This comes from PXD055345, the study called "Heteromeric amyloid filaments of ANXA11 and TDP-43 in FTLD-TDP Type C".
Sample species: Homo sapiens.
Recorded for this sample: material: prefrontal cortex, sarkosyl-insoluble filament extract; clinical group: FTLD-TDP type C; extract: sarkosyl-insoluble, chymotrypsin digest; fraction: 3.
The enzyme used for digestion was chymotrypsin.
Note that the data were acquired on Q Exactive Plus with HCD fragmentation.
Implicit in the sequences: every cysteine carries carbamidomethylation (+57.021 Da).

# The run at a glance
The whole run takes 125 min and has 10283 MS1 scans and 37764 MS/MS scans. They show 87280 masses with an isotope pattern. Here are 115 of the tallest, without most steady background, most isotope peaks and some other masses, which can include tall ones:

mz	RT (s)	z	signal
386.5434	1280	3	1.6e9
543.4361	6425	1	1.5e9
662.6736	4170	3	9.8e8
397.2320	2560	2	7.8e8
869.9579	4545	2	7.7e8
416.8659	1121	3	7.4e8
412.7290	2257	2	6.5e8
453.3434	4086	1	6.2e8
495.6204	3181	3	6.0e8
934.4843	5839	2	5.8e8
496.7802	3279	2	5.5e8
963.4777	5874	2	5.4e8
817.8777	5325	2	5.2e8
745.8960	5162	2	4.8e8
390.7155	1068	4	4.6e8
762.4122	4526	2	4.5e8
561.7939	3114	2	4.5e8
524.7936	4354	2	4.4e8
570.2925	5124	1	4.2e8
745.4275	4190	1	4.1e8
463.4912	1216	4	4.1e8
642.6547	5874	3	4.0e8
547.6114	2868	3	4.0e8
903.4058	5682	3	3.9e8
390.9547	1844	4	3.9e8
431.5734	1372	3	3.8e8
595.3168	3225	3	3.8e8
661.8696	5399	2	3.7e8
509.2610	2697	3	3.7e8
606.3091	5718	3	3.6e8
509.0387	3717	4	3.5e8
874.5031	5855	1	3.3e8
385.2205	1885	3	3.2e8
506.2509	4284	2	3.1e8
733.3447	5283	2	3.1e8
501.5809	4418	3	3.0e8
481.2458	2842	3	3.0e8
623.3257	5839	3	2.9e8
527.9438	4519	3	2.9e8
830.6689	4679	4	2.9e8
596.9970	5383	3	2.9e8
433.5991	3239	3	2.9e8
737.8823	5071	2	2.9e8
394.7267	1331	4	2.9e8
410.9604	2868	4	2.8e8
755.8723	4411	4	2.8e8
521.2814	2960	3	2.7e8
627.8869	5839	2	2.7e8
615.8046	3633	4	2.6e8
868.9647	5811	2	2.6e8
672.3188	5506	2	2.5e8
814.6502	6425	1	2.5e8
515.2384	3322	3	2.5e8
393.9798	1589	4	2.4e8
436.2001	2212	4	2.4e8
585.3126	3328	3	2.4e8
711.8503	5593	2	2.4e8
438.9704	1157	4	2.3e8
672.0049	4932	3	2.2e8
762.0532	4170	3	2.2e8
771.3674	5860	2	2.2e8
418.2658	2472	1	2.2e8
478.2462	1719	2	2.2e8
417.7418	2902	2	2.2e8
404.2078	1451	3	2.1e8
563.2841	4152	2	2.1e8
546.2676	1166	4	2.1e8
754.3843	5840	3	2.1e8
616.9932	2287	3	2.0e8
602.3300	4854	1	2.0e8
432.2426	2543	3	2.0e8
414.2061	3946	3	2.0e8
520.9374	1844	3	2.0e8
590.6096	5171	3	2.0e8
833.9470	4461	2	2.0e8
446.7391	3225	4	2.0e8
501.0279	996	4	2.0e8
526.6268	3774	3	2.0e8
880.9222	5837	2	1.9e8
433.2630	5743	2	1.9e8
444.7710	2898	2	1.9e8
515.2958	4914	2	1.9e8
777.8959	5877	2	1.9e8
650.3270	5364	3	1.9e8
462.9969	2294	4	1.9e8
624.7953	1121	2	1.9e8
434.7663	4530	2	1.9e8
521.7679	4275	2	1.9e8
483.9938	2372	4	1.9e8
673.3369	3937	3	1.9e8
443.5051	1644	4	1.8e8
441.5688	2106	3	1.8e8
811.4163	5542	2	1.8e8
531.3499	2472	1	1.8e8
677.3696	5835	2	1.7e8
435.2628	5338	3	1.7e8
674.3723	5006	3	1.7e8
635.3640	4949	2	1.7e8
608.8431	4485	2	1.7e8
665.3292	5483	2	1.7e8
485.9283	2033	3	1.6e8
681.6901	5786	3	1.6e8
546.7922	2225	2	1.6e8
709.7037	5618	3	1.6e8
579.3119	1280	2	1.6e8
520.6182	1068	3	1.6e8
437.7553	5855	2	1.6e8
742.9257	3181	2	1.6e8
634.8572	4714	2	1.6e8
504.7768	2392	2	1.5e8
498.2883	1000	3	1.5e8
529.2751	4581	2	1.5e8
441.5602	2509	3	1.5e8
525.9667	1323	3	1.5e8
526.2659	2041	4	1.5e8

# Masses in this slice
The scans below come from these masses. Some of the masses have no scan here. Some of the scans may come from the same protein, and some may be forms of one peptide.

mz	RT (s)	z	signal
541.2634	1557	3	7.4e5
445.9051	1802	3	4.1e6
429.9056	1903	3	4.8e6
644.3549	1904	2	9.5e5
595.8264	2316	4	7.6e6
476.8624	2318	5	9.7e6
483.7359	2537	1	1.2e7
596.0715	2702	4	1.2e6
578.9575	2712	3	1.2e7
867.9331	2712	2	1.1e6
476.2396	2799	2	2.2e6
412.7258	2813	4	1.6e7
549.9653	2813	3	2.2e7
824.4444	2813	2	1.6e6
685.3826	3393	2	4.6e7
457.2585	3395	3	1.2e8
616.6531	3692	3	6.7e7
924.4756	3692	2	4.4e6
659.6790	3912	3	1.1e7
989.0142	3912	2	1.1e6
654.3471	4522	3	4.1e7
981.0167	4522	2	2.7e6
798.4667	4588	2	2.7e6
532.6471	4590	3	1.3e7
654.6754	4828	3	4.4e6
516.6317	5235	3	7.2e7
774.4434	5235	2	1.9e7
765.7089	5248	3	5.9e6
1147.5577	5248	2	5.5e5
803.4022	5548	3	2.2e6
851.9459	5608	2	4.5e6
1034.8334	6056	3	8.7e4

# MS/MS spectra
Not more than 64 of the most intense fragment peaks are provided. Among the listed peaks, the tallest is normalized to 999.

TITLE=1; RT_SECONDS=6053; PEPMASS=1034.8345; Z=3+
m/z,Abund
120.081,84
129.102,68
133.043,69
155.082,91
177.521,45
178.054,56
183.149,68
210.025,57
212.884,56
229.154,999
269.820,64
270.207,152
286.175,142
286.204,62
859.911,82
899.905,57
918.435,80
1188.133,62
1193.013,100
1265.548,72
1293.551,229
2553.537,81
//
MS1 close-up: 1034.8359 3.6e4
Fragment ions: no ion series assigned
Rank 1: not identified

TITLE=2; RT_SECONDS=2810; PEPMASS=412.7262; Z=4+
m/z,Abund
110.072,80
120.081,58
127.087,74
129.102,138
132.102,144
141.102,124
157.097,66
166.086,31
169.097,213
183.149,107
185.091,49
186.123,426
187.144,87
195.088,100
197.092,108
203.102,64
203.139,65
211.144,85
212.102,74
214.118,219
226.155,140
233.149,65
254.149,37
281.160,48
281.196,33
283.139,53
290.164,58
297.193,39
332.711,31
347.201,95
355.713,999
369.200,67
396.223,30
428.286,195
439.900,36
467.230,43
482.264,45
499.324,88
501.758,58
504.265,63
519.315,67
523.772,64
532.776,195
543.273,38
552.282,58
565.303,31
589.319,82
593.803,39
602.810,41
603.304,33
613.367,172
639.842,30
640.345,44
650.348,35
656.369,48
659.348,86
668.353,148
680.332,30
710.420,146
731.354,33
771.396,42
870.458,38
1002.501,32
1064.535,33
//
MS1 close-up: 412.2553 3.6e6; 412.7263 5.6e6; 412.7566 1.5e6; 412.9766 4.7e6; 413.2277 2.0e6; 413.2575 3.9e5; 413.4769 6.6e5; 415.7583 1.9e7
Fragment ions: 132.102 = y(1) +L | 233.149 = y(2) +T | 519.315 = y(5) +GKT | 656.369 = y(6) +H | 771.396 = y(7) +D | 870.458 = y(8) +V | 504.265 = y(9) 2+ +H | 1064.535 = y(10) +G | 532.776 = y(10) 2+ | 589.319 = y(11) 2+ +I | 639.842 = y(12) 2+ +T | 668.353 = y(13) 2+ +G | 214.118 = b(2) +VN | 593.803 = b(12) 2+ | 523.772 = y(10)-H2O 2+ | 659.348 = y(13)-H2O 2+ | 197.092 = b(2)-NH3 | 186.123 = a(2) | 110.072 = H immonium | 640.345 = y(12) 2+ isotope
Rank 1: VNVGTIGHVDHGKTTL
ID confidence: 0.99
Other candidates: none found
From: Elongation factor Tu, mitochondrial (TUFM, P49411)

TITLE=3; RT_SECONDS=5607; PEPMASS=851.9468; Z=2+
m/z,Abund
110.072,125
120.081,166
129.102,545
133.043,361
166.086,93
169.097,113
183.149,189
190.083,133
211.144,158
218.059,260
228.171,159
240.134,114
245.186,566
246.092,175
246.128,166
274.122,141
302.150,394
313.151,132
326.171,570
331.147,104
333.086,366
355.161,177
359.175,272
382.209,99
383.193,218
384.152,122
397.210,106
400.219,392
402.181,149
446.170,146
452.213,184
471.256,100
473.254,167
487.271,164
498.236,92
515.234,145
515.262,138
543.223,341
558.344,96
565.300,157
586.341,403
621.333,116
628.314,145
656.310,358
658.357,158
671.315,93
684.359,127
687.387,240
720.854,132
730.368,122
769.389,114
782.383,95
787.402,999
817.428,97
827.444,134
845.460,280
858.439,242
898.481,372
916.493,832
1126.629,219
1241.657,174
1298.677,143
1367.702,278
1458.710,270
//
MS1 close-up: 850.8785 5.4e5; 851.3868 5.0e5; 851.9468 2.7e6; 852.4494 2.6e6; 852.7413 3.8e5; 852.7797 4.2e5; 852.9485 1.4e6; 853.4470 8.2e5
Fragment ions: 245.186 = y(2) +IL | 787.402 = y(7) | 858.439 = y(8) +A | 228.171 = b(2) +VK | 473.254 = b(4) +NM | 586.341 = b(5) +I | 687.387 = b(6) +T | 845.460 = b(8) +GT | 916.493 = b(9) +A | 1126.629 = b(11) +PL | 1241.657 = b(12) +D | 621.333 = b(12) 2+ | 1298.677 = b(13) +G | 1458.710 = b(14) +C | 769.389 = y(7)-H2O | 211.144 = b(2)-NH3 | 827.444 = b(8)-H2O | 898.481 = b(9)-H2O | 720.854 = b(14)-H2O 2+ | 558.344 = a(5) | 326.171 = internal PLD | 333.086 = internal DGC | 359.175 = internal NMI | 383.193 = internal PLDG | 397.210 = internal APLD | 446.170 = internal LDGC | 487.271 = internal KNMI | 543.223 = internal PLDGC | 656.310 = internal PLDGCI | 133.043 = C(cam) immonium
Rank 1: VKNMITGTAPLDGCIL
ID confidence: 0.99
Other candidates: none found
From: Elongation factor Tu, mitochondrial (TUFM, P49411)

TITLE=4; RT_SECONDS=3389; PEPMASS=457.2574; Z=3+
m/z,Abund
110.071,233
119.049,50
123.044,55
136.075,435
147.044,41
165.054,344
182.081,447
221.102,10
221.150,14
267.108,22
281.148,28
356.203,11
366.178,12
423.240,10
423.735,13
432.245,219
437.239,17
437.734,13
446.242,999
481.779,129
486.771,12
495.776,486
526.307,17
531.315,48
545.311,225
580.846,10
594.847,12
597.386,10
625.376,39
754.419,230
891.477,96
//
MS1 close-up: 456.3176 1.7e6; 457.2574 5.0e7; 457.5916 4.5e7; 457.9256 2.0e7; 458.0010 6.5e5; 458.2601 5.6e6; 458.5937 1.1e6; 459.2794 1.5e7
Fragment ions: 182.081 = y(1) +Y | 281.148 = y(2) +V | 356.203 = b(3) +ARQ | 526.307 = b(5) +IG | 625.376 = b(6) +V | 754.419 = b(7) +E | 891.477 = b(8) +H | 446.242 = b(8) 2+ | 495.776 = b(9) 2+ +V | 545.311 = b(10) 2+ +V | 594.847 = b(11) 2+ +V | 437.239 = b(8)-H2O 2+ | 437.734 = b(8)-NH3 2+ | 486.771 = b(9)-H2O 2+ | 597.386 = a(6) | 267.108 = internal EH | 366.178 = internal VEH | 110.071 = H immonium | 136.075 = Y immonium
Rank 1: ARQIGVEHVVVY
ID confidence: 0.99
Other candidates: none found
From: Elongation factor Tu, mitochondrial (TUFM, P49411)

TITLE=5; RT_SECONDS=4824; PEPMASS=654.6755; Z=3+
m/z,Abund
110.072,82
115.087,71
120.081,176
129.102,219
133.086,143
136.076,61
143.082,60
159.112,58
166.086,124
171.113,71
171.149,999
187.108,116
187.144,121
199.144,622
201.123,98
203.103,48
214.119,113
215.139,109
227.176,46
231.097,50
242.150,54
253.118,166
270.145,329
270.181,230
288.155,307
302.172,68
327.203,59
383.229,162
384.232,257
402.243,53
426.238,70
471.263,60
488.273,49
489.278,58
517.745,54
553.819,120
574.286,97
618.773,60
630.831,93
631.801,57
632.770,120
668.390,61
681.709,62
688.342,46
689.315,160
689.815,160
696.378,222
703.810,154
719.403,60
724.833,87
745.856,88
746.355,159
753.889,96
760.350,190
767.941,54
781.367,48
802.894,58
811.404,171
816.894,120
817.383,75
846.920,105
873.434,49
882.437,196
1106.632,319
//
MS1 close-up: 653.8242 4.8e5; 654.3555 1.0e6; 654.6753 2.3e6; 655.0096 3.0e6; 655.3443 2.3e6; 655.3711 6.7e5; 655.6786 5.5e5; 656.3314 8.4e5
Fragment ions: 1106.632 = y(9) | 553.819 = y(9) 2+ | 696.378 = y(12) 2+ +GPM | 753.889 = y(13) 2+ +D | 811.404 = y(14) 2+ +N[Deamidated] | 846.920 = y(15) 2+ +A | 882.437 = y(16) 2+ +A | 199.144 = b(2) +VV | 270.181 = b(3) +A | 227.176 = y(2)-H2O | 873.434 = y(16)-H2O 2+ | 171.149 = a(2) | 242.150 = internal VAA | 110.072 = H immonium
Rank 1: VVAAN[Deamidated]DGPMPQTREHLLL
ID confidence: 0.90
Other candidates: none found
From: Elongation factor Tu, mitochondrial (TUFM, P49411)

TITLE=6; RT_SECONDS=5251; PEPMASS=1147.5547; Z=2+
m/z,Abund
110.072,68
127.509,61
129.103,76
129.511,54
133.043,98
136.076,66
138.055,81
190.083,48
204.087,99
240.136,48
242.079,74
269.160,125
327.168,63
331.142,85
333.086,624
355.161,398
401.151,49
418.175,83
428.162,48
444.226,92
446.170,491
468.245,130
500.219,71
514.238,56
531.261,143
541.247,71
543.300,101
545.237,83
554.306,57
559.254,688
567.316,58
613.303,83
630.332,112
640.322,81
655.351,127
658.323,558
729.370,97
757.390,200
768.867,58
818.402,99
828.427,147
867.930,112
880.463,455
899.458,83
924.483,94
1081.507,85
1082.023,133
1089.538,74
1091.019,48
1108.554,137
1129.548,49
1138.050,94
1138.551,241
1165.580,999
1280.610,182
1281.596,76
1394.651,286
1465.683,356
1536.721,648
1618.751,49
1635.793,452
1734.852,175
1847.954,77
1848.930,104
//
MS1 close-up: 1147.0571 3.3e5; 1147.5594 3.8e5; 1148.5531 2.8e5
Fragment ions: 269.160 = y(2) +HL | 554.306 = y(4) +RE | 655.351 = y(5) +T | 880.463 = y(7) +PQ | 1108.554 = y(9) +PM | 1165.580 = y(10) +G | 1280.610 = y(11) +D | 1394.651 = y(12) +N | 1465.683 = y(13) +A | 1536.721 = y(14) +A | 768.867 = y(14) 2+ | 1635.793 = y(15) +V | 818.402 = y(15) 2+ | 1734.852 = y(16) +V | 867.930 = y(16) 2+ | 1847.954 = y(17) +L | 924.483 = y(17) 2+ | 1089.538 = y(20) 2+ +GCI | 333.086 = b(3) +DGC | 446.170 = b(4) +I | 559.254 = b(5) +L | 658.323 = b(6) +V | 757.390 = b(7) +V | 828.427 = b(8) +A | 899.458 = b(9) +A | 1081.507 = b(20) 2+ | 1618.751 = y(15)-NH3 | 428.162 = b(4)-H2O | 541.247 = b(5)-H2O | 418.175 = a(4) | 531.261 = a(5) | 630.332 = a(6) | 1138.050 = parent-H2O 2+ | 1138.551 = parent-NH3 2+ | 327.168 = internal PQT | 331.142 = internal GCI | 401.151 = internal DGPM | 444.226 = internal GCIL | 110.072 = H immonium | 133.043 = C(cam) immonium
Rank 1: DGCILVVAANDGPMPQTREHL via the M+1 peak
ID confidence: 0.99
Other candidates: none found
From: Elongation factor Tu, mitochondrial (TUFM, P49411)

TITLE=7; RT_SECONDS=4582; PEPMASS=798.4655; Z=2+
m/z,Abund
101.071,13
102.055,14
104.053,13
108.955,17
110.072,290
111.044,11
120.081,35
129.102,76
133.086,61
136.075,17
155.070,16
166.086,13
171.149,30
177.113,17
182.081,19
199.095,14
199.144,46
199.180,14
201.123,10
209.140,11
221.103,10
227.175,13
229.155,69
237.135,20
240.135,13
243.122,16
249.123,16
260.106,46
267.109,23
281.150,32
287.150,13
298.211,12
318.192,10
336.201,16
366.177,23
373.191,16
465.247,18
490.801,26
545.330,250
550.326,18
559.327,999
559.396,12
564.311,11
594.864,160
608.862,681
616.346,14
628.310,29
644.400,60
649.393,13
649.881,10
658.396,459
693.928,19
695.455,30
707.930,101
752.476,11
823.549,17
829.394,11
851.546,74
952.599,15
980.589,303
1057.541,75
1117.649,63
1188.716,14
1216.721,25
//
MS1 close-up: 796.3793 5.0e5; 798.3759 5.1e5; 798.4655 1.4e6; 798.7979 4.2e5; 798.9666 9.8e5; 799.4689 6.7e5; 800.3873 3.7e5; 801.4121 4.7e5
Against scan 4, the neutral mass is about 226.17 Da heavier. The peaks in common include scan 4's y(1) and y(2). Shifted by that mass, divided by the ion's charge: scan 4's b(5) to 752.476 (b(7) here), b(6) to 851.546 (b(8) here), b(7) to 980.589 (b(9) here), b(8) to 1117.649 (b(10) here), b(8) 2+ to 559.327 (b(10) 2+ here).
Fragment ions: 182.081 = y(1) +Y | 281.150 = y(2) +V | 616.346 = y(5) +HVV | 227.175 = b(2) +LL | 298.211 = b(3) +A | 695.455 = b(6) +RQI | 752.476 = b(7) +G | 851.546 = b(8) +V | 980.589 = b(9) +E | 490.801 = b(9) 2+ | 1117.649 = b(10) +H | 559.327 = b(10) 2+ | 1216.721 = b(11) +V | 608.862 = b(11) 2+ | 658.396 = b(12) 2+ +V | 707.930 = b(13) 2+ +V | 550.326 = b(10)-H2O 2+ | 649.393 = b(12)-H2O 2+ | 649.881 = b(12)-NH3 2+ | 199.180 = a(2) | 823.549 = a(8) | 952.599 = a(9) | 1188.716 = a(11) | 171.149 = internal VV-CO | 199.144 = internal VV | 209.140 = internal HV-CO | 237.135 = internal HV | 267.109 = internal EH | 336.201 = internal HVV | 366.177 = internal VEH | 465.247 = internal VEHV | 101.071 = Q immonium | 102.055 = E immonium | 110.072 = H immonium | 136.075 = Y immonium
Rank 1: LLARQIGVEHVVVY
ID confidence: 0.99
Other candidates: none found
From: Elongation factor Tu, mitochondrial (TUFM, P49411)

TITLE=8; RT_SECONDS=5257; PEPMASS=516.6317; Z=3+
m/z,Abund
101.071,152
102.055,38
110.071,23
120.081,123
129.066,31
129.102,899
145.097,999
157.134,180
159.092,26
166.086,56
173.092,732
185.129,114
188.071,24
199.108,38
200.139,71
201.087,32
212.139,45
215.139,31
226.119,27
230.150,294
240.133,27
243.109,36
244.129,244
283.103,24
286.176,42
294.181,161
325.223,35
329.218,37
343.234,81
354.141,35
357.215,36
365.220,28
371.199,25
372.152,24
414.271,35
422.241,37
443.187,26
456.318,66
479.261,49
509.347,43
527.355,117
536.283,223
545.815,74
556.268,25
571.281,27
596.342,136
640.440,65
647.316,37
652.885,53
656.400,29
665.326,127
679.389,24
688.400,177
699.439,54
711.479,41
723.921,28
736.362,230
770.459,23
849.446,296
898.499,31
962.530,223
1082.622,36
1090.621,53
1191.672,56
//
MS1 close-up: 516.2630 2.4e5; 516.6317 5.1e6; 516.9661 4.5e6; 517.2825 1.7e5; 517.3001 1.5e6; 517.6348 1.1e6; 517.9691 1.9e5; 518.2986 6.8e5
Fragment ions: 166.086 = y(1) +F | 294.181 = y(2) +K | 365.220 = y(3) +A | 422.241 = y(4) +G | 479.261 = y(5) +G | 240.133 = y(5) 2+ | 536.283 = y(6) +G | 665.326 = y(7) +E | 736.362 = y(8) +A | 849.446 = y(9) +L | 962.530 = y(10) +I | 1090.621 = y(11) +K | 545.815 = y(11) 2+ | 1191.672 = y(12) +T | 596.342 = y(12) 2+ | 652.885 = y(13) 2+ +I | 688.400 = y(14) 2+ +A | 723.921 = y(15) 2+ +A | 173.092 = b(2) +TA | 244.129 = b(3) +A | 357.215 = b(4) +I | 699.439 = b(7) +TKI | 647.316 = y(7)-H2O | 679.389 = y(14)-H2O 2+ | 226.119 = b(3)-H2O | 145.097 = a(2) | 329.218 = a(4) | 101.071 = internal GA-CO | 129.066 = internal GA | 157.134 = internal AI-CO | 185.129 = internal AI | 200.139 = internal AK | 201.087 = internal AE | 212.139 = internal TK-H2O | 215.139 = internal IT | 230.150 = internal TK | 243.109 = internal GGGA | 286.176 = internal AIT | 325.223 = internal ITK-H2O | 343.234 = internal ITK | 414.271 = internal AITK | 456.318 = internal ITKI | 102.055 = E immonium | 120.081 = F immonium
Rank 1: TAAITKILAEGGGAKF
ID confidence: 0.99
Other candidates: none found
From: Elongation factor Tu, mitochondrial (TUFM, P49411)

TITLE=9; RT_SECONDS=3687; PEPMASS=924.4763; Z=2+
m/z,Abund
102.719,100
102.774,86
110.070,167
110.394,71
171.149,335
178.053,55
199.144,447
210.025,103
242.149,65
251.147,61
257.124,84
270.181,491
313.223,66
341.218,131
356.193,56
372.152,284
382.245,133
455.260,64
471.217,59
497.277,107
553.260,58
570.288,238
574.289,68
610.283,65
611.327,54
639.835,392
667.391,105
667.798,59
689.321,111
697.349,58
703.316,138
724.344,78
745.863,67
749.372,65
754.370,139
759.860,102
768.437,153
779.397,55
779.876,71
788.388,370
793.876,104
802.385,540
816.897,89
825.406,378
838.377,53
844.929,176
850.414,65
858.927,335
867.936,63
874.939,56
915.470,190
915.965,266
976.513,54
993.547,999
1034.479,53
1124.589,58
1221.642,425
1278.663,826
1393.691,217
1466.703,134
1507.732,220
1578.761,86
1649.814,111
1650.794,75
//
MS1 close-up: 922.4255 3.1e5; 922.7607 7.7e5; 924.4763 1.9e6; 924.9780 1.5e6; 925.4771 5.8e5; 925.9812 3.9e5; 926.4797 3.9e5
Relative to scan 5, the neutral mass is about 114.07 Da lighter. Recurring here: that scan's b(2) and b(3). Shifted by that mass, divided by the ion's charge: scan 5's y(14) 2+ to 754.370 (y(13) 2+ here), y(16) 2+ to 825.406 (y(15) 2+ here).
Fragment ions: 382.245 = y(3) +HLL | 667.391 = y(5) +RE | 768.437 = y(6) +T | 993.547 = y(8) +PQ | 497.277 = y(8) 2+ | 1124.589 = y(9) +M | 1221.642 = y(10) +P | 611.327 = y(10) 2+ | 1278.663 = y(11) +G | 639.835 = y(11) 2+ | 1393.691 = y(12) +D | 697.349 = y(12) 2+ | 1507.732 = y(13) +N | 754.370 = y(13) 2+ | 1578.761 = y(14) +A | 1649.814 = y(15) +A | 825.406 = y(15) 2+ | 874.939 = y(16) 2+ +V | 199.144 = b(2) +VV | 270.181 = b(3) +A | 341.218 = b(4) +A | 455.260 = b(5) +N | 570.288 = b(6) +D | 1466.703 = b(14) | 802.385 = b(15) 2+ +H | 858.927 = b(16) 2+ +L | 976.513 = y(8)-NH3 | 745.863 = y(13)-NH3 2+ | 816.897 = y(15)-NH3 2+ | 553.260 = b(6)-NH3 | 610.283 = b(7)-NH3 | 838.377 = b(9)-NH3 | 793.876 = b(15)-NH3 2+ | 850.414 = b(16)-NH3 2+ | 171.149 = a(2) | 313.223 = a(4) | 915.470 = parent-H2O 2+ | 915.965 = parent-NH3 2+ | 242.149 = internal VAA | 257.124 = internal AAN | 356.193 = internal VAAN | 372.152 = internal AAND | 749.372 = internal PQTREH | 110.070 = H immonium
Rank 1: VVAANDGPMPQTREHLL
ID confidence: 0.99
Other candidates: none found
From: Elongation factor Tu, mitochondrial (TUFM, P49411)

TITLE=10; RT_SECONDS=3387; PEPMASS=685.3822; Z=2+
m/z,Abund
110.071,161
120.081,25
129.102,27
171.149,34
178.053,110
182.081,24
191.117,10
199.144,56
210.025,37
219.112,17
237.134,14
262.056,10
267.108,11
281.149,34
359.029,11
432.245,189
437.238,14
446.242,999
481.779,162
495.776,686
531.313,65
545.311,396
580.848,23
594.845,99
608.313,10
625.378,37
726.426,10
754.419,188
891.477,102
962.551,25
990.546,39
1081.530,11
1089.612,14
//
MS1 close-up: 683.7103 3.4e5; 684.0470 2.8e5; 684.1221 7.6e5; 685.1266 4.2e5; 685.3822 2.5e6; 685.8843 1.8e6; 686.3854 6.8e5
The same neutral mass as scan 4, in a different charge state and at about the same time. The peaks in common include that scan's b(7), b(8), b(8) 2+, b(9) 2+, b(10) 2+, b(11) 2+, y(1) and y(2).
Fragment ions: 182.081 = y(1) +Y | 281.149 = y(2) +V | 625.378 = b(6) | 754.419 = b(7) +E | 891.477 = b(8) +H | 446.242 = b(8) 2+ | 990.546 = b(9) +V | 495.776 = b(9) 2+ | 1089.612 = b(10) +V | 545.311 = b(10) 2+ | 594.845 = b(11) 2+ +V | 437.238 = b(8)-H2O 2+ | 726.426 = a(7) | 962.551 = a(9) | 171.149 = internal VV-CO | 199.144 = internal VV | 237.134 = internal HV | 267.108 = internal EH | 110.071 = H immonium
Rank 1: ARQIGVEHVVVY
ID confidence: 0.99
Other candidates: none found
From: Elongation factor Tu, mitochondrial (TUFM, P49411)

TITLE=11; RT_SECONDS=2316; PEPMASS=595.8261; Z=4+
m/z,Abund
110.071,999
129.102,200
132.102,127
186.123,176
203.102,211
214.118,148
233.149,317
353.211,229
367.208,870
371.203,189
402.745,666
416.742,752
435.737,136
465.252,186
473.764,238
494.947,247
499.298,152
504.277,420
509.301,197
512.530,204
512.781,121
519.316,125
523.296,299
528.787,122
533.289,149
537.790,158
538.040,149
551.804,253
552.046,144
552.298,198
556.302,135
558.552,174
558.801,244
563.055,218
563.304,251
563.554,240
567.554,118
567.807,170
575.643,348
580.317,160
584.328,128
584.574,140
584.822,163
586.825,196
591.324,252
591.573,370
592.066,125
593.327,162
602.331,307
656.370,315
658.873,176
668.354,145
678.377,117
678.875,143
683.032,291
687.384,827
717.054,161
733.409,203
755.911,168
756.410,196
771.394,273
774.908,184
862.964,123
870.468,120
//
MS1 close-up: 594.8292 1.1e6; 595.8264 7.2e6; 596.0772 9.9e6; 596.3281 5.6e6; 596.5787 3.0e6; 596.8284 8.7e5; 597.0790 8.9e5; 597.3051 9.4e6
Relative to scan 2, the neutral mass is about 732.40 Da heavier. Shared peaks include that scan's y(1), y(2), y(5), y(6), y(7), y(8) and y(13) 2+.
Fragment ions: 132.102 = y(1) +L | 233.149 = y(2) +T | 519.316 = y(5) +GKT | 656.370 = y(6) +H | 771.394 = y(7) +D | 870.468 = y(8) +V | 435.737 = y(8) 2+ | 668.354 = y(13) 2+ | 774.908 = y(15) 2+ +NV | 371.203 = b(3) +VRD | 499.298 = b(4) +K | 733.409 = b(6) +PH | 367.208 = b(6) 2+ | 416.742 = b(7) 2+ +V | 473.764 = b(8) 2+ +N | 523.296 = b(9) 2+ +V | 551.804 = b(10) 2+ +G | 602.331 = b(11) 2+ +T | 658.873 = b(12) 2+ +I | 687.384 = b(13) 2+ +G | 755.911 = b(14) 2+ +H | 862.964 = b(16) 2+ +VD | 575.643 = b(16) 3+ | 683.032 = b(19) 3+ +HGK | 580.317 = y(11)-H2O 2+ | 465.252 = b(8)-NH3 2+ | 593.327 = b(11)-H2O 2+ | 678.377 = b(13)-H2O 2+ | 678.875 = b(13)-NH3 2+ | 591.324 = parent-H2O 4+ | 591.573 = parent-NH3 4+ | 186.123 = internal GK | 203.102 = internal TT | 214.118 = internal VN | 110.071 = H immonium | 756.410 = b(14) 2+ isotope
Rank 1: VRDKPHVNVGTIGHVDHGKTTL
ID confidence: 0.99
Other candidates: none found
From: Elongation factor Tu, mitochondrial (TUFM, P49411)

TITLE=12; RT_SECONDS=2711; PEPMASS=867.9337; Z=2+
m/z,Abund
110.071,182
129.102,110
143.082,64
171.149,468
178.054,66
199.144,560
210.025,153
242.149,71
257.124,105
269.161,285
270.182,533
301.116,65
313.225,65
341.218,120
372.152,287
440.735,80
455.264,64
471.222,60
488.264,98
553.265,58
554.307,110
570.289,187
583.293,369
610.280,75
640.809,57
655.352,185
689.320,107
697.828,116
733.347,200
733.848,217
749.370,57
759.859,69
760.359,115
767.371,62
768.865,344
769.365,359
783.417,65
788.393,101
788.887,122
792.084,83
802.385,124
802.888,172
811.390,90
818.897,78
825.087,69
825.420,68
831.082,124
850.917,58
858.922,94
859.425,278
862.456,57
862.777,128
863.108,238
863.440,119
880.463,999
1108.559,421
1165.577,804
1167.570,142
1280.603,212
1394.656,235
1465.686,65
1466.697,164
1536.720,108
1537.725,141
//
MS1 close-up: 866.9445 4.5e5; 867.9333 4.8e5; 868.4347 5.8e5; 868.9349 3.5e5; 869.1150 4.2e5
Relative to scan 9, the neutral mass is about 113.09 Da lighter. Shared peaks include that scan's b(2), b(3), b(4), b(5), b(6), b(14) and b(15) 2+. Shifted by that mass: that scan's y(3) to 269.161 (y(2) here), y(5) to 554.307 (y(4) here), y(6) to 655.352 (y(5) here), y(8) to 880.463 (y(7) here), y(10) to 1108.559 (y(9) here).
Fragment ions: 269.161 = y(2) +HL | 554.307 = y(4) +RE | 655.352 = y(5) +T | 783.417 = y(6) +Q | 880.463 = y(7) +P | 1108.559 = y(9) +PM | 1165.577 = y(10) +G | 583.293 = y(10) 2+ | 1280.603 = y(11) +D | 640.809 = y(11) 2+ | 1394.656 = y(12) +N | 697.828 = y(12) 2+ | 1465.686 = y(13) +A | 733.347 = y(13) 2+ | 1536.720 = y(14) +A | 768.865 = y(14) 2+ | 199.144 = b(2) +VV | 270.182 = b(3) +A | 341.218 = b(4) +A | 455.264 = b(5) +N | 570.289 = b(6) +D | 1466.697 = b(14) | 802.385 = b(15) 2+ +H | 862.456 = y(7)-H2O | 863.440 = y(7)-NH3 | 689.320 = y(12)-NH3 2+ | 759.859 = y(14)-H2O 2+ | 553.265 = b(6)-NH3 | 610.280 = b(7)-NH3 | 171.149 = a(2) | 313.225 = a(4) | 858.922 = parent-H2O 2+ | 859.425 = parent-NH3 2+ | 143.082 = internal AA | 242.149 = internal VAA | 257.124 = internal AAN | 301.116 = internal AND | 372.152 = internal AAND | 749.370 = internal PQTREH | 110.071 = H immonium | 733.848 = y(13) 2+ isotope | 760.359 = y(14)-H2O 2+ isotope | 769.365 = y(14) 2+ isotope | 802.888 = b(15) 2+ isotope | 1537.725 = y(14) isotope
Rank 1: VVAANDGPMPQTREHL
ID confidence: 0.99
Other candidates: none found
From: Elongation factor Tu, mitochondrial (TUFM, P49411)

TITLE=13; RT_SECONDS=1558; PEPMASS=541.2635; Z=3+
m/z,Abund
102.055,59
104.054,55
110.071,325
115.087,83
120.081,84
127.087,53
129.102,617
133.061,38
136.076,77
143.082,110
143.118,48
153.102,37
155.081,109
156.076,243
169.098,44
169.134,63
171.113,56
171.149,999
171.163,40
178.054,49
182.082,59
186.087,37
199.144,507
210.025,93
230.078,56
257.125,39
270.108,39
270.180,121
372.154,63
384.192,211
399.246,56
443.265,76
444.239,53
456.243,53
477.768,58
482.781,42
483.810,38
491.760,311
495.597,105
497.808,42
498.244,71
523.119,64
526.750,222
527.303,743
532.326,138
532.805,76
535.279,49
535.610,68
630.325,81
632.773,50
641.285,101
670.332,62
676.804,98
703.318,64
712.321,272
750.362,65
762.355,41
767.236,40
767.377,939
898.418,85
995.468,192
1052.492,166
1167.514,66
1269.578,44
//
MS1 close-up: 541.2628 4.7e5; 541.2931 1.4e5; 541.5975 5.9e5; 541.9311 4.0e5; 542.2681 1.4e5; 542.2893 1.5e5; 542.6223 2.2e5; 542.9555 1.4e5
Compared with scan 12, the neutral mass is about 113.08 Da lighter. Shared peaks include scan 12's b(2) and b(3). Moved by the same mass: scan 12's y(2) to 156.076 (y(1) here), y(6) to 670.332 (y(5) here), y(7) to 767.377 (y(6) here), y(9) to 995.468 (y(8) here), y(10) to 1052.492 (y(9) here).
Fragment ions: 156.076 = y(1) +H | 670.332 = y(5) | 767.377 = y(6) +P | 384.192 = y(6) 2+ | 898.418 = y(7) +M | 995.468 = y(8) +P | 498.244 = y(8) 2+ | 1052.492 = y(9) +G | 526.750 = y(9) 2+ | 1167.514 = y(10) +D | 641.285 = y(11) 2+ +N | 676.804 = y(12) 2+ +A | 712.321 = y(13) 2+ +A | 199.144 = b(2) +VV | 270.180 = b(3) +A | 632.773 = y(11)-NH3 2+ | 703.318 = y(13)-H2O 2+ | 171.149 = a(2) | 115.087 = internal AA-CO | 127.087 = internal GP-CO | 143.082 = internal AA | 143.118 = internal VA-CO | 155.081 = internal GP | 171.113 = internal VA | 186.087 = internal AN | 230.078 = internal ND | 257.125 = internal AAN | 270.108 = internal DGP | 102.055 = E immonium | 104.054 = M immonium | 110.071 = H immonium
Rank 1: VVAANDGPMPQTREH
ID confidence: 0.99
Other candidates: none found
From: Elongation factor Tu, mitochondrial (TUFM, P49411)

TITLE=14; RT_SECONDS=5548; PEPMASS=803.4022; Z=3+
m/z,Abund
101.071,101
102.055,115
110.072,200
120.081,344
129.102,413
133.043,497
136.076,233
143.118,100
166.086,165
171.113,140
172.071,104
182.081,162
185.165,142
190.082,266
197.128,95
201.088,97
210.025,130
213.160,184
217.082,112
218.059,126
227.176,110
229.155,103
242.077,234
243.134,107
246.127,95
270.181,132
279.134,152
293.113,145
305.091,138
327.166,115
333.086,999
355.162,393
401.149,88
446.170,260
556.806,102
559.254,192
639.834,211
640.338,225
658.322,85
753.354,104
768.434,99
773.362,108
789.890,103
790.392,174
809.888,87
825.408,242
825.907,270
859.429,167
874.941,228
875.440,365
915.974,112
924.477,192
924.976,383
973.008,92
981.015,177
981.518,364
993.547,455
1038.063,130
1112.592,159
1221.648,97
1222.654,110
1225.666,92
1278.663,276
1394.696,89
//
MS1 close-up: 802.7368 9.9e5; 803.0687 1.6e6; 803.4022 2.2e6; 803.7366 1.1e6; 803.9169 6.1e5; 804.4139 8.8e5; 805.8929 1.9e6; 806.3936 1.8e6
Fragment ions: 768.434 = y(6) | 993.547 = y(8) +PQ | 1221.648 = y(10) +PM | 1278.663 = y(11) +G | 639.834 = y(11) 2+ | 789.890 = y(14) 2+ +AND | 825.408 = y(15) 2+ +A | 874.941 = y(16) 2+ +V | 924.477 = y(17) 2+ +V | 981.015 = y(18) 2+ +L | 333.086 = b(3) +DGC | 446.170 = b(4) +I | 559.254 = b(5) +L | 658.322 = b(6) +V | 227.176 = y(2)-H2O | 305.091 = a(3) | 270.181 = internal VVA | 327.166 = internal PQT | 401.149 = internal DGPM | 101.071 = Q immonium | 102.055 = E immonium | 110.072 = H immonium | 133.043 = C(cam) immonium | 640.338 = y(11) 2+ isotope | 790.392 = y(14) 2+ isotope | 825.907 = y(15) 2+ isotope | 875.440 = y(16) 2+ isotope | 924.976 = y(17) 2+ isotope | 981.518 = y(18) 2+ isotope | 1222.654 = y(10) isotope
Rank 1: DGCILVVAANDGPMPQTREHLL via the M+2 peak
ID confidence: 0.90
Other candidates: none found
From: Elongation factor Tu, mitochondrial (TUFM, P49411)

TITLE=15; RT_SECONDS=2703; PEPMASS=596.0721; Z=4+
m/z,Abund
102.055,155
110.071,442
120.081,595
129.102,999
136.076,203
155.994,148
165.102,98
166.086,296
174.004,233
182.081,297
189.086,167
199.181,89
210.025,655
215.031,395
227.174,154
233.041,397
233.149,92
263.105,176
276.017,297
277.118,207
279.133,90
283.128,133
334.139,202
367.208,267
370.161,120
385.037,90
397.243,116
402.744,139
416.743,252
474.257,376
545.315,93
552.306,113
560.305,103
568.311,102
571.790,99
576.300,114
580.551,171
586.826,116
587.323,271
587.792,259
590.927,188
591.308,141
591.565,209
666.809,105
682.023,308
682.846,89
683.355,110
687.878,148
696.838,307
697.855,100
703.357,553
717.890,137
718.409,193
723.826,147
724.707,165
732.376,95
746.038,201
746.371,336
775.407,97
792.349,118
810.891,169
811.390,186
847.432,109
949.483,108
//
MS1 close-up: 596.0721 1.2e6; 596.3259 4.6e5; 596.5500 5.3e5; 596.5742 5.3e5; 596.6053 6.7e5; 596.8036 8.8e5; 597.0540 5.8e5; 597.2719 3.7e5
Compared with scan 11, this peptide measures about 0.98 Da heavier. Recurring here: that scan's b(6) 2+, b(7) 2+ and y(2). Moved by the same mass, divided by the ion's charge: scan 11's b(8) 2+ to 474.257, b(10) 2+ to 552.306, b(13) 2+ to 687.878, b(19) 3+ to 683.355, y(15) 2+ to 775.407.
Fragment ions: 233.149 = y(2) +TL | 717.890 = y(14) 2+ | 775.407 = y(15) 2+ +N[Deamidated] | 367.208 = b(6) 2+ | 416.743 = b(7) 2+ +V | 474.257 = b(8) 2+ +N[Deamidated] | 552.306 = b(10) 2+ +VG | 687.878 = b(13) 2+ +TIG | 683.355 = b(19) 3+ | 120.081 = b(2)-NH3 2+ | 591.565 = parent-H2O 4+ | 110.071 = H immonium
Rank 1: VRDKPHVN[Deamidated]VGTIGHVDHGKTTL
ID confidence: 0.90
Other candidates: none found
From: Elongation factor Tu, mitochondrial (TUFM, P49411)

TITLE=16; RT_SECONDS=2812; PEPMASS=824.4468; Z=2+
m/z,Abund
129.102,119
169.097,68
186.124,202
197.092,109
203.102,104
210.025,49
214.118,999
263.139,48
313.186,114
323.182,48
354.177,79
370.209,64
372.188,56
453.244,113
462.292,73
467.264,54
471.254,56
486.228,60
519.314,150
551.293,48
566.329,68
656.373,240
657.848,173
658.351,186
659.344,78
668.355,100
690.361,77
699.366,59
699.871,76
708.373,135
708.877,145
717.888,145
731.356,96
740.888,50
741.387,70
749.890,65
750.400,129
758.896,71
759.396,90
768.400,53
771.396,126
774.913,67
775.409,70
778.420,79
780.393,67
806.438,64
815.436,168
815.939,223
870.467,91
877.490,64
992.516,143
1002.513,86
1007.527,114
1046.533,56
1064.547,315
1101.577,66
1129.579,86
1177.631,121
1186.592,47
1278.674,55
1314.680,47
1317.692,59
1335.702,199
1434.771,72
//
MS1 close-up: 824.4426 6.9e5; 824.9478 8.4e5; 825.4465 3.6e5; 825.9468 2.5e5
The same neutral mass as scan 2, at another charge and at about the same time. Shared peaks include scan 2's b(2), y(5), y(6), y(7), y(8), y(10) and y(13) 2+.
Fragment ions: 462.292 = y(4) | 519.314 = y(5) +G | 656.373 = y(6) +H | 771.396 = y(7) +D | 870.467 = y(8) +V | 1007.527 = y(9) +H | 1064.547 = y(10) +G | 1177.631 = y(11) +I | 1278.674 = y(12) +T | 1335.702 = y(13) +G | 668.355 = y(13) 2+ | 1434.771 = y(14) +V | 717.888 = y(14) 2+ | 774.913 = y(15) 2+ +N | 214.118 = b(2) +VN | 313.186 = b(3) +V | 370.209 = b(4) +G | 471.254 = b(5) +T | 778.420 = b(8) +IGH | 877.490 = b(9) +V | 992.516 = b(10) +D | 1129.579 = b(11) +H | 1186.592 = b(12) +G | 1314.680 = b(13) +K | 657.848 = b(13) 2+ | 708.373 = b(14) 2+ +T | 758.896 = b(15) 2+ +T | 1046.533 = y(10)-H2O | 1317.692 = y(13)-H2O | 659.344 = y(13)-H2O 2+ | 708.877 = y(14)-H2O 2+ | 197.092 = b(2)-NH3 | 453.244 = b(5)-H2O | 566.329 = b(6)-H2O | 699.366 = b(14)-H2O 2+ | 749.890 = b(15)-H2O 2+ | 186.124 = a(2) | 1101.577 = a(11) | 815.436 = parent-H2O 2+ | 203.102 = internal TT | 323.182 = internal HGK | 372.188 = internal NVGT | 658.351 = b(13) 2+ isotope | 699.871 = b(14)-H2O 2+ isotope | 759.396 = b(15) 2+ isotope | 775.409 = y(15) 2+ isotope | 815.939 = parent-H2O 2+ isotope
Rank 1: VNVGTIGHVDHGKTTL
ID confidence: 0.99
Other candidates: none found
From: Elongation factor Tu, mitochondrial (TUFM, P49411)

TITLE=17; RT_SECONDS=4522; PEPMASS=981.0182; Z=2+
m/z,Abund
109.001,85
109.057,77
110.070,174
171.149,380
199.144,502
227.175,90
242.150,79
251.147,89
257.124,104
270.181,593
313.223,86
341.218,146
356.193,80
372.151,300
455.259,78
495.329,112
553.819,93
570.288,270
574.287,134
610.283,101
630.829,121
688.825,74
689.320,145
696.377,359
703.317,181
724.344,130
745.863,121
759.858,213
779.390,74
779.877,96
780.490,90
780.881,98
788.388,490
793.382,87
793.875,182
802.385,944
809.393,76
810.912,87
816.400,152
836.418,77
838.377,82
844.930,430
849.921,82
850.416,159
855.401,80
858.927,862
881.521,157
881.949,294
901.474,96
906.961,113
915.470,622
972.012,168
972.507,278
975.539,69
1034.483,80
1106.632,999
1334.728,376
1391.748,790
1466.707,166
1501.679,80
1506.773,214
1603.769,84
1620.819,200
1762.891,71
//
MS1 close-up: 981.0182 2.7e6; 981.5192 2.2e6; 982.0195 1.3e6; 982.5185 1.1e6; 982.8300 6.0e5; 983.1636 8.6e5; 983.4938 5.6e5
Compared with scan 5, this peptide measures about 0.98 Da lighter. Recurring here: scan 5's b(2), b(3), y(9), y(9) 2+ and y(12) 2+. Moved by the same mass, divided by the ion's charge: scan 5's y(14) 2+ to 810.912, y(16) 2+ to 881.949.
Fragment ions: 495.329 = y(4) | 881.521 = y(7) +TRE | 1106.632 = y(9) +PQ | 553.819 = y(9) 2+ | 1334.728 = y(11) +PM | 1391.748 = y(12) +G | 696.377 = y(12) 2+ | 1506.773 = y(13) +D | 1620.819 = y(14) +N | 810.912 = y(14) 2+ | 1762.891 = y(16) +AA | 881.949 = y(16) 2+ | 199.144 = b(2) +VV | 270.181 = b(3) +A | 341.218 = b(4) +A | 455.259 = b(5) +N | 570.288 = b(6) +D | 855.401 = b(9) +GPM | 1466.707 = b(14) | 1603.769 = b(15) +H | 802.385 = b(15) 2+ | 858.927 = b(16) 2+ +L | 915.470 = b(17) 2+ +L | 227.175 = y(2)-H2O | 610.283 = b(7)-NH3 | 838.377 = b(9)-NH3 | 793.382 = b(15)-H2O 2+ | 793.875 = b(15)-NH3 2+ | 849.921 = b(16)-H2O 2+ | 850.416 = b(16)-NH3 2+ | 906.961 = b(17)-NH3 2+ | 171.149 = a(2) | 313.223 = a(4) | 972.012 = parent-H2O 2+ | 972.507 = parent-NH3 2+ | 242.150 = internal VAA | 257.124 = internal AAN | 356.193 = internal VAAN | 372.151 = internal AAND | 110.070 = H immonium
Rank 1: VVAANDGPMPQTREHLLL
ID confidence: 0.99
Other candidates: none found
From: Elongation factor Tu, mitochondrial (TUFM, P49411)

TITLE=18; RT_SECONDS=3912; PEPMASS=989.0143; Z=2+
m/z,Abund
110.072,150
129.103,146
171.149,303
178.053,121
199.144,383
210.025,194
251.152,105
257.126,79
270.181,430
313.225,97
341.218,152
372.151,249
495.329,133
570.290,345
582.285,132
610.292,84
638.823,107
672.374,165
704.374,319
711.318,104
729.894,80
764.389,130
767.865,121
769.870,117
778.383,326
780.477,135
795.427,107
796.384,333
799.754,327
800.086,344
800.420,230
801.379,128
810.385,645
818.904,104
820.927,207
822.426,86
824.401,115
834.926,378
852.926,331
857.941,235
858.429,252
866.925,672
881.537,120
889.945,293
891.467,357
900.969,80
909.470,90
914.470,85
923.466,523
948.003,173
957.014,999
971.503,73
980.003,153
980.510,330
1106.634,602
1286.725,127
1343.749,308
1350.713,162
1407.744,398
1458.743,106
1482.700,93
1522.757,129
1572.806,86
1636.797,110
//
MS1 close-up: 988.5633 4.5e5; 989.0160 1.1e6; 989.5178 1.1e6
Compared with scan 17, this peptide measures about 15.99 Da heavier. The peaks in common include that scan's b(2), b(3), b(4), b(6), y(4) and y(9). Shifted by that mass, divided by the ion's charge: scan 17's b(14) to 1482.700, b(15) 2+ to 810.385, b(16) 2+ to 866.925, b(17) 2+ to 923.466, y(11) to 1350.713.
Fragment ions: 495.329 = y(4) | 780.477 = y(6) +RE | 1106.634 = y(9) +PQT | 1350.713 = y(11) +PM[Oxidation] | 1407.744 = y(12) +G | 704.374 = y(12) 2+ | 1522.757 = y(13) +D | 1636.797 = y(14) +N | 818.904 = y(14) 2+ | 889.945 = y(16) 2+ +AA | 199.144 = b(2) +VV | 270.181 = b(3) +A | 341.218 = b(4) +A | 570.290 = b(6) +ND | 1482.700 = b(14) | 810.385 = b(15) 2+ +H | 866.925 = b(16) 2+ +L | 923.466 = b(17) 2+ +L | 1286.725 = y(11)-CH4SO | 1343.749 = y(12)-CH4SO | 672.374 = y(12)-CH4SO 2+ | 1572.806 = y(14)-CH4SO | 857.941 = y(16)-CH4SO 2+ | 801.379 = b(15)-H2O 2+ | 914.470 = b(17)-H2O 2+ | 171.149 = a(2) | 313.225 = a(4) | 957.014 = parent-CH4SO 2+ | 980.003 = parent-H2O 2+ | 980.510 = parent-NH3 2+ | 251.152 = internal HL | 257.126 = internal AAN | 372.151 = internal AAND | 110.072 = H immonium
Rank 1: VVAANDGPM[Oxidation]PQTREHLLL
ID confidence: 0.99
Other candidates: none found
From: Elongation factor Tu, mitochondrial (TUFM, P49411)

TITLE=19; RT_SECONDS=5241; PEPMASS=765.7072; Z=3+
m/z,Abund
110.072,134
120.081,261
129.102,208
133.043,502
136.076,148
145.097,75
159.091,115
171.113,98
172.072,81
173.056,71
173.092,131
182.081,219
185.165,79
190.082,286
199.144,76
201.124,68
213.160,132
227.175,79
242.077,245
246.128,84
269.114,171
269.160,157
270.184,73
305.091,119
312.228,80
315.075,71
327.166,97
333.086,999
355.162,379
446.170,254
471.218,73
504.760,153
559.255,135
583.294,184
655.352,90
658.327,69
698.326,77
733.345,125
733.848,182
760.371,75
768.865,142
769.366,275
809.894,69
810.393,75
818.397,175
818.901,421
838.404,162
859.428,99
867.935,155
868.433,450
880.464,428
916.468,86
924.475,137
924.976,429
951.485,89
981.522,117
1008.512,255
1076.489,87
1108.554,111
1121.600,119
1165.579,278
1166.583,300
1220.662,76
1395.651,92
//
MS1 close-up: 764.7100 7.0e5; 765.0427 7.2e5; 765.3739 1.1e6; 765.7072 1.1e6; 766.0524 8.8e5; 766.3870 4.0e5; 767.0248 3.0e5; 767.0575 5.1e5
Fragment ions: 269.160 = y(2) +HL | 655.352 = y(5) +TRE | 880.464 = y(7) +PQ | 1108.554 = y(9) +PM | 1165.579 = y(10) +G | 583.294 = y(10) 2+ | 733.345 = y(13) 2+ +AND | 768.865 = y(14) 2+ +A | 818.397 = y(15) 2+ +V | 867.935 = y(16) 2+ +V | 924.475 = y(17) 2+ +L | 173.056 = b(2) +DG | 333.086 = b(3) +C | 446.170 = b(4) +I | 559.255 = b(5) +L | 658.327 = b(6) +V | 859.428 = y(16)-NH3 2+ | 315.075 = b(3)-H2O | 1395.651 = b(14)-H2O | 305.091 = a(3) | 312.228 = internal LVV | 327.166 = internal PQT | 110.072 = H immonium | 133.043 = C(cam) immonium | 733.848 = y(13) 2+ isotope | 769.366 = y(14) 2+ isotope | 818.901 = y(15) 2+ isotope | 868.433 = y(16) 2+ isotope | 924.976 = y(17) 2+ isotope | 1166.583 = y(10) isotope
Rank 1: DGCILVVAANDGPMPQTREHL via the M+2 peak
ID confidence: 0.98
Other candidates: none found
From: Elongation factor Tu, mitochondrial (TUFM, P49411)

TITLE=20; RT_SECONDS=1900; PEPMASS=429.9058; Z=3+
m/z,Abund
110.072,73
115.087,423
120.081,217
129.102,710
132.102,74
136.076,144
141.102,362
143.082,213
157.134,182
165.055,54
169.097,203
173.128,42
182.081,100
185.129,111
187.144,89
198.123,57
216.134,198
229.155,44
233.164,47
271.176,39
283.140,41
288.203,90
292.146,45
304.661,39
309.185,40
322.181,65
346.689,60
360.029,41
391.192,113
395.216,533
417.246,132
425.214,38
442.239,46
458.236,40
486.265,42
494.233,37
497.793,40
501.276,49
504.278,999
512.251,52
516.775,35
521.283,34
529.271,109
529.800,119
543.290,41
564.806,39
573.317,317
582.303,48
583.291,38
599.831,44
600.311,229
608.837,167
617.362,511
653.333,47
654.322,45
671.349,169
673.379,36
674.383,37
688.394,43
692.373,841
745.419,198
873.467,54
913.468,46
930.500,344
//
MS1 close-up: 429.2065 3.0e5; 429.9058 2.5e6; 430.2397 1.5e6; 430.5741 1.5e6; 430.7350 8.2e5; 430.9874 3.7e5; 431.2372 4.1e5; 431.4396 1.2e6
Fragment ions: 132.102 = y(1) +L | 288.203 = y(2) +R | 417.246 = y(3) +E | 504.278 = y(4) +S | 617.362 = y(5) +L | 309.185 = y(5) 2+ | 688.394 = y(6) +A | 745.419 = y(7) +G | 930.500 = y(9) +GQ | 529.800 = y(10) 2+ +K | 573.317 = y(11) 2+ +S | 608.837 = y(12) 2+ +A | 143.082 = b(2) +AA | 543.290 = b(6) | 600.311 = b(7) +G | 671.349 = b(8) +A | 271.176 = y(2)-NH3 | 486.265 = y(4)-H2O | 913.468 = y(9)-NH3 | 521.283 = y(10)-NH3 2+ | 564.806 = y(11)-NH3 2+ | 599.831 = y(12)-H2O 2+ | 582.303 = b(7)-H2O | 292.146 = b(7)-NH3 2+ | 653.333 = b(8)-H2O | 654.322 = b(8)-NH3 | 115.087 = a(2) | 157.134 = internal AL-CO | 185.129 = internal AL | 198.123 = internal SK-H2O | 216.134 = internal SK
Rank 1: AASKGQGALSERL
ID confidence: 0.90
Other candidates: KEDARASLERL [0.05]
From: Receptor expression-enhancing protein 1 (REEP1, Q9H902)

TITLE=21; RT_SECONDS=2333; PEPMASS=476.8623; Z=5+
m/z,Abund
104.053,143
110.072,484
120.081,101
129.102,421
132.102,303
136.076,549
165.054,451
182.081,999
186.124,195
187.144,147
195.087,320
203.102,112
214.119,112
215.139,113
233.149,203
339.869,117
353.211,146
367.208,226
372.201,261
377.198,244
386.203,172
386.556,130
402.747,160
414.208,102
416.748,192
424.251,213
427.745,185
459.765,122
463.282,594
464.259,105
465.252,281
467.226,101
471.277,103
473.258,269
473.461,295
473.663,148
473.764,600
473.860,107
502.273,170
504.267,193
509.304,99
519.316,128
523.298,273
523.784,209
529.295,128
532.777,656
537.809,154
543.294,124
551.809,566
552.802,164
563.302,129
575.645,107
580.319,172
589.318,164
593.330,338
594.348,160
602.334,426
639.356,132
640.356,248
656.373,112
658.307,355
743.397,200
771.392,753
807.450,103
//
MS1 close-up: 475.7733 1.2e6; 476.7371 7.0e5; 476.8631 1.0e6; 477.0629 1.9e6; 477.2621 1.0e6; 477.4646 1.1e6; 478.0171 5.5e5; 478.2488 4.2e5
The same neutral mass as scan 11, at another charge and at about the same time. Recurring here: that scan's b(10) 2+, b(11) 2+, b(16) 3+, y(1), y(2), y(5), y(6) and y(7).
Fragment ions: 132.102 = y(1) +L | 233.149 = y(2) +T | 519.316 = y(5) +GKT | 656.373 = y(6) +H | 771.392 = y(7) +D | 386.203 = y(7) 2+ | 504.267 = y(9) 2+ +HV | 532.777 = y(10) 2+ +G | 589.318 = y(11) 2+ +I | 367.208 = b(6) 2+ | 473.764 = b(8) 2+ +VN | 523.298 = b(9) 2+ +V | 551.809 = b(10) 2+ +G | 602.334 = b(11) 2+ +T | 575.645 = b(16) 3+ | 215.139 = y(2)-H2O | 377.198 = y(7)-H2O 2+ | 580.319 = y(11)-H2O 2+ | 120.081 = b(2)-NH3 2+ | 465.252 = b(8)-NH3 2+ | 543.294 = b(10)-NH3 2+ | 593.330 = b(11)-H2O 2+ | 473.258 = parent-H2O 5+ | 473.461 = parent-NH3 5+ | 186.124 = internal GK | 195.087 = internal GH | 203.102 = internal TT | 214.119 = internal VN | 110.072 = H immonium | 473.663 = parent-NH3 5+ isotope | 473.860 = parent-NH3 5+ 2nd isotope
Rank 1: VRDKPHVNVGTIGHVDHGKTTL
ID confidence: 0.99
Other candidates: none found
From: Elongation factor Tu, mitochondrial (TUFM, P49411)

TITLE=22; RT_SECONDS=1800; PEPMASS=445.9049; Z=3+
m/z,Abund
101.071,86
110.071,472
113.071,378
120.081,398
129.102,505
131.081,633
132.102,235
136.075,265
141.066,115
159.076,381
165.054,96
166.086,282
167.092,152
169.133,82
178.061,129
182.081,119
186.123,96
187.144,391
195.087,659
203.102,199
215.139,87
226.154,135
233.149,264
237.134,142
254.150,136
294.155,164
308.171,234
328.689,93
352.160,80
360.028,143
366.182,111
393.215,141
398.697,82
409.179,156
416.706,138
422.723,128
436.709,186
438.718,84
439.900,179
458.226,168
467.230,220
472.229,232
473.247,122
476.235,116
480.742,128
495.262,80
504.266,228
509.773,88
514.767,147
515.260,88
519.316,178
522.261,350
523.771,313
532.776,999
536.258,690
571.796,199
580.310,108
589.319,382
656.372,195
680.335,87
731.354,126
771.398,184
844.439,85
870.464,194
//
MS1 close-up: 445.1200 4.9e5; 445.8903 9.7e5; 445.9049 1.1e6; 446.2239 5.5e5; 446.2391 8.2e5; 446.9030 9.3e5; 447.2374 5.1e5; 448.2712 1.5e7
Relative to scan 2, the neutral mass is about 312.18 Da lighter. Recurring here: scan 2's y(2), y(5), y(6), y(7), y(8), y(9) 2+, y(10) 2+ and y(11) 2+.
Fragment ions: 132.102 = y(1) +L | 233.149 = y(2) +T | 519.316 = y(5) +GKT | 656.372 = y(6) +H | 328.689 = y(6) 2+ | 771.398 = y(7) +D | 870.464 = y(8) +V | 504.266 = y(9) 2+ +H | 532.776 = y(10) 2+ +G | 589.319 = y(11) 2+ +I | 393.215 = y(11) 3+ | 159.076 = b(2) +GT | 680.335 = b(7) | 215.139 = y(2)-H2O | 495.262 = y(9)-H2O 2+ | 523.771 = y(10)-H2O 2+ | 580.310 = y(11)-H2O 2+ | 141.066 = b(2)-H2O | 254.150 = b(3)-H2O | 131.081 = a(2) | 439.900 = parent-H2O 3+ | 294.155 = internal GHV | 308.171 = internal IGH | 352.160 = internal HVD | 409.179 = internal GHVD | 110.071 = H immonium
Rank 1: GTIGHVDHGKTTL
ID confidence: 0.99
Other candidates: none found
From: Elongation factor Tu, mitochondrial (TUFM, P49411)

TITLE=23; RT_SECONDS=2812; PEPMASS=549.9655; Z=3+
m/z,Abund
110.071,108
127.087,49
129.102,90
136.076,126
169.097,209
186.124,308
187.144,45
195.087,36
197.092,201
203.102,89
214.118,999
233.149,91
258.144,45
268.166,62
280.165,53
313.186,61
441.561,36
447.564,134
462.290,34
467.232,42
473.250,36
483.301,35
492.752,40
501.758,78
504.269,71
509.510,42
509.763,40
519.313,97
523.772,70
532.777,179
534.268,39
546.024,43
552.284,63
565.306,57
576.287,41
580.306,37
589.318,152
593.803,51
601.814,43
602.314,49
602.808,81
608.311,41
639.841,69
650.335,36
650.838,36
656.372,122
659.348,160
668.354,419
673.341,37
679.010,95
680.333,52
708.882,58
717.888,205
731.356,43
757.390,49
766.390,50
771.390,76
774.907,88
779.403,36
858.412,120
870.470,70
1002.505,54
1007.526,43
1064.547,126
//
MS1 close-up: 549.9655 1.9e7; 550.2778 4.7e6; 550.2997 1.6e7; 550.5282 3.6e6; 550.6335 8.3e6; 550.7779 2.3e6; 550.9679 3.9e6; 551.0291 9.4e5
The same neutral mass as scan 2, in a different charge state and at about the same time. Recurring here: scan 2's y(7), y(8), y(9) 2+, y(10), y(10) 2+, y(11) 2+, y(12) 2+ and y(13) 2+.
Fragment ions: 233.149 = y(2) +TL | 462.290 = y(4) +KT | 519.313 = y(5) +G | 656.372 = y(6) +H | 771.390 = y(7) +D | 870.470 = y(8) +V | 1007.526 = y(9) +H | 504.269 = y(9) 2+ | 1064.547 = y(10) +G | 532.777 = y(10) 2+ | 589.318 = y(11) 2+ +I | 639.841 = y(12) 2+ +T | 668.354 = y(13) 2+ +G | 717.888 = y(14) 2+ +V | 774.907 = y(15) 2+ +N | 214.118 = b(2) +VN | 313.186 = b(3) +V | 593.803 = b(12) 2+ | 523.772 = y(10)-H2O 2+ | 659.348 = y(13)-H2O 2+ | 708.882 = y(14)-H2O 2+ | 766.390 = y(15)-NH3 2+ | 197.092 = b(2)-NH3 | 186.124 = a(2) | 195.087 = internal GH | 203.102 = internal TT | 258.144 = internal VGT | 110.071 = H immonium
Rank 1: VNVGTIGHVDHGKTTL
ID confidence: 0.99
Other candidates: none found
From: Elongation factor Tu, mitochondrial (TUFM, P49411)

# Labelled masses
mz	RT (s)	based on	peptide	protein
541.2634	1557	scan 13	VVAANDGPMPQTREH	TUFM
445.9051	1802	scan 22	GTIGHVDHGKTTL	TUFM
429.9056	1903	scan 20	AASKGQGALSERL	REEP1
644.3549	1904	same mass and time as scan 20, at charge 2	AASKGQGALSERL	REEP1
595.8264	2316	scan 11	VRDKPHVNVGTIGHVDHGKTTL	TUFM
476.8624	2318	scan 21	VRDKPHVNVGTIGHVDHGKTTL	TUFM
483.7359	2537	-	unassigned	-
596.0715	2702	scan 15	VRDKPHVN[Deamidated]VGTIGHVDHGKTTL	TUFM
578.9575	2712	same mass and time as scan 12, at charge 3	VVAANDGPMPQTREHL	TUFM
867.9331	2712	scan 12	VVAANDGPMPQTREHL	TUFM
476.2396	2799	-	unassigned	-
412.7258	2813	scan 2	VNVGTIGHVDHGKTTL	TUFM
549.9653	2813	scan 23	VNVGTIGHVDHGKTTL	TUFM
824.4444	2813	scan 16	VNVGTIGHVDHGKTTL	TUFM
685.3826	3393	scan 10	ARQIGVEHVVVY	TUFM
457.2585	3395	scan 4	ARQIGVEHVVVY	TUFM
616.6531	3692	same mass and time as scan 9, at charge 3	VVAANDGPMPQTREHLL	TUFM
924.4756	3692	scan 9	VVAANDGPMPQTREHLL	TUFM
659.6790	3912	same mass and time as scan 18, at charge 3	VVAANDGPM[Oxidation]PQTREHLLL	TUFM
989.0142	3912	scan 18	VVAANDGPM[Oxidation]PQTREHLLL	TUFM
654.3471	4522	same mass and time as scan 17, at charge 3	VVAANDGPMPQTREHLLL	TUFM
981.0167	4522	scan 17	VVAANDGPMPQTREHLLL	TUFM
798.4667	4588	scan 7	LLARQIGVEHVVVY	TUFM
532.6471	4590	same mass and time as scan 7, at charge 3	LLARQIGVEHVVVY	TUFM
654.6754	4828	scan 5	VVAAN[Deamidated]DGPMPQTREHLLL	TUFM
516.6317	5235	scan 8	TAAITKILAEGGGAKF	TUFM
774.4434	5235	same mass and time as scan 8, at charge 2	TAAITKILAEGGGAKF	TUFM
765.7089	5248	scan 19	DGCILVVAANDGPMPQTREHL via the M+2 peak	TUFM
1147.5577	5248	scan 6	DGCILVVAANDGPMPQTREHL via the M+1 peak	TUFM
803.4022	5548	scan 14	DGCILVVAANDGPMPQTREHLL via the M+2 peak	TUFM
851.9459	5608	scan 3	VKNMITGTAPLDGCIL	TUFM
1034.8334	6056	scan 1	unassigned	-

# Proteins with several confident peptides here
- Scans 2, 3, 4, 5, 6, 7, 8, 9, 10, 11, 12, 13, 14, 15, 16, 17, 18, 19, 21, 22 and 23: 13 peptides of Elongation factor Tu, mitochondrial (TUFM, P49411). These scans cover residues 55-92 and 137-182 of its 455 residues.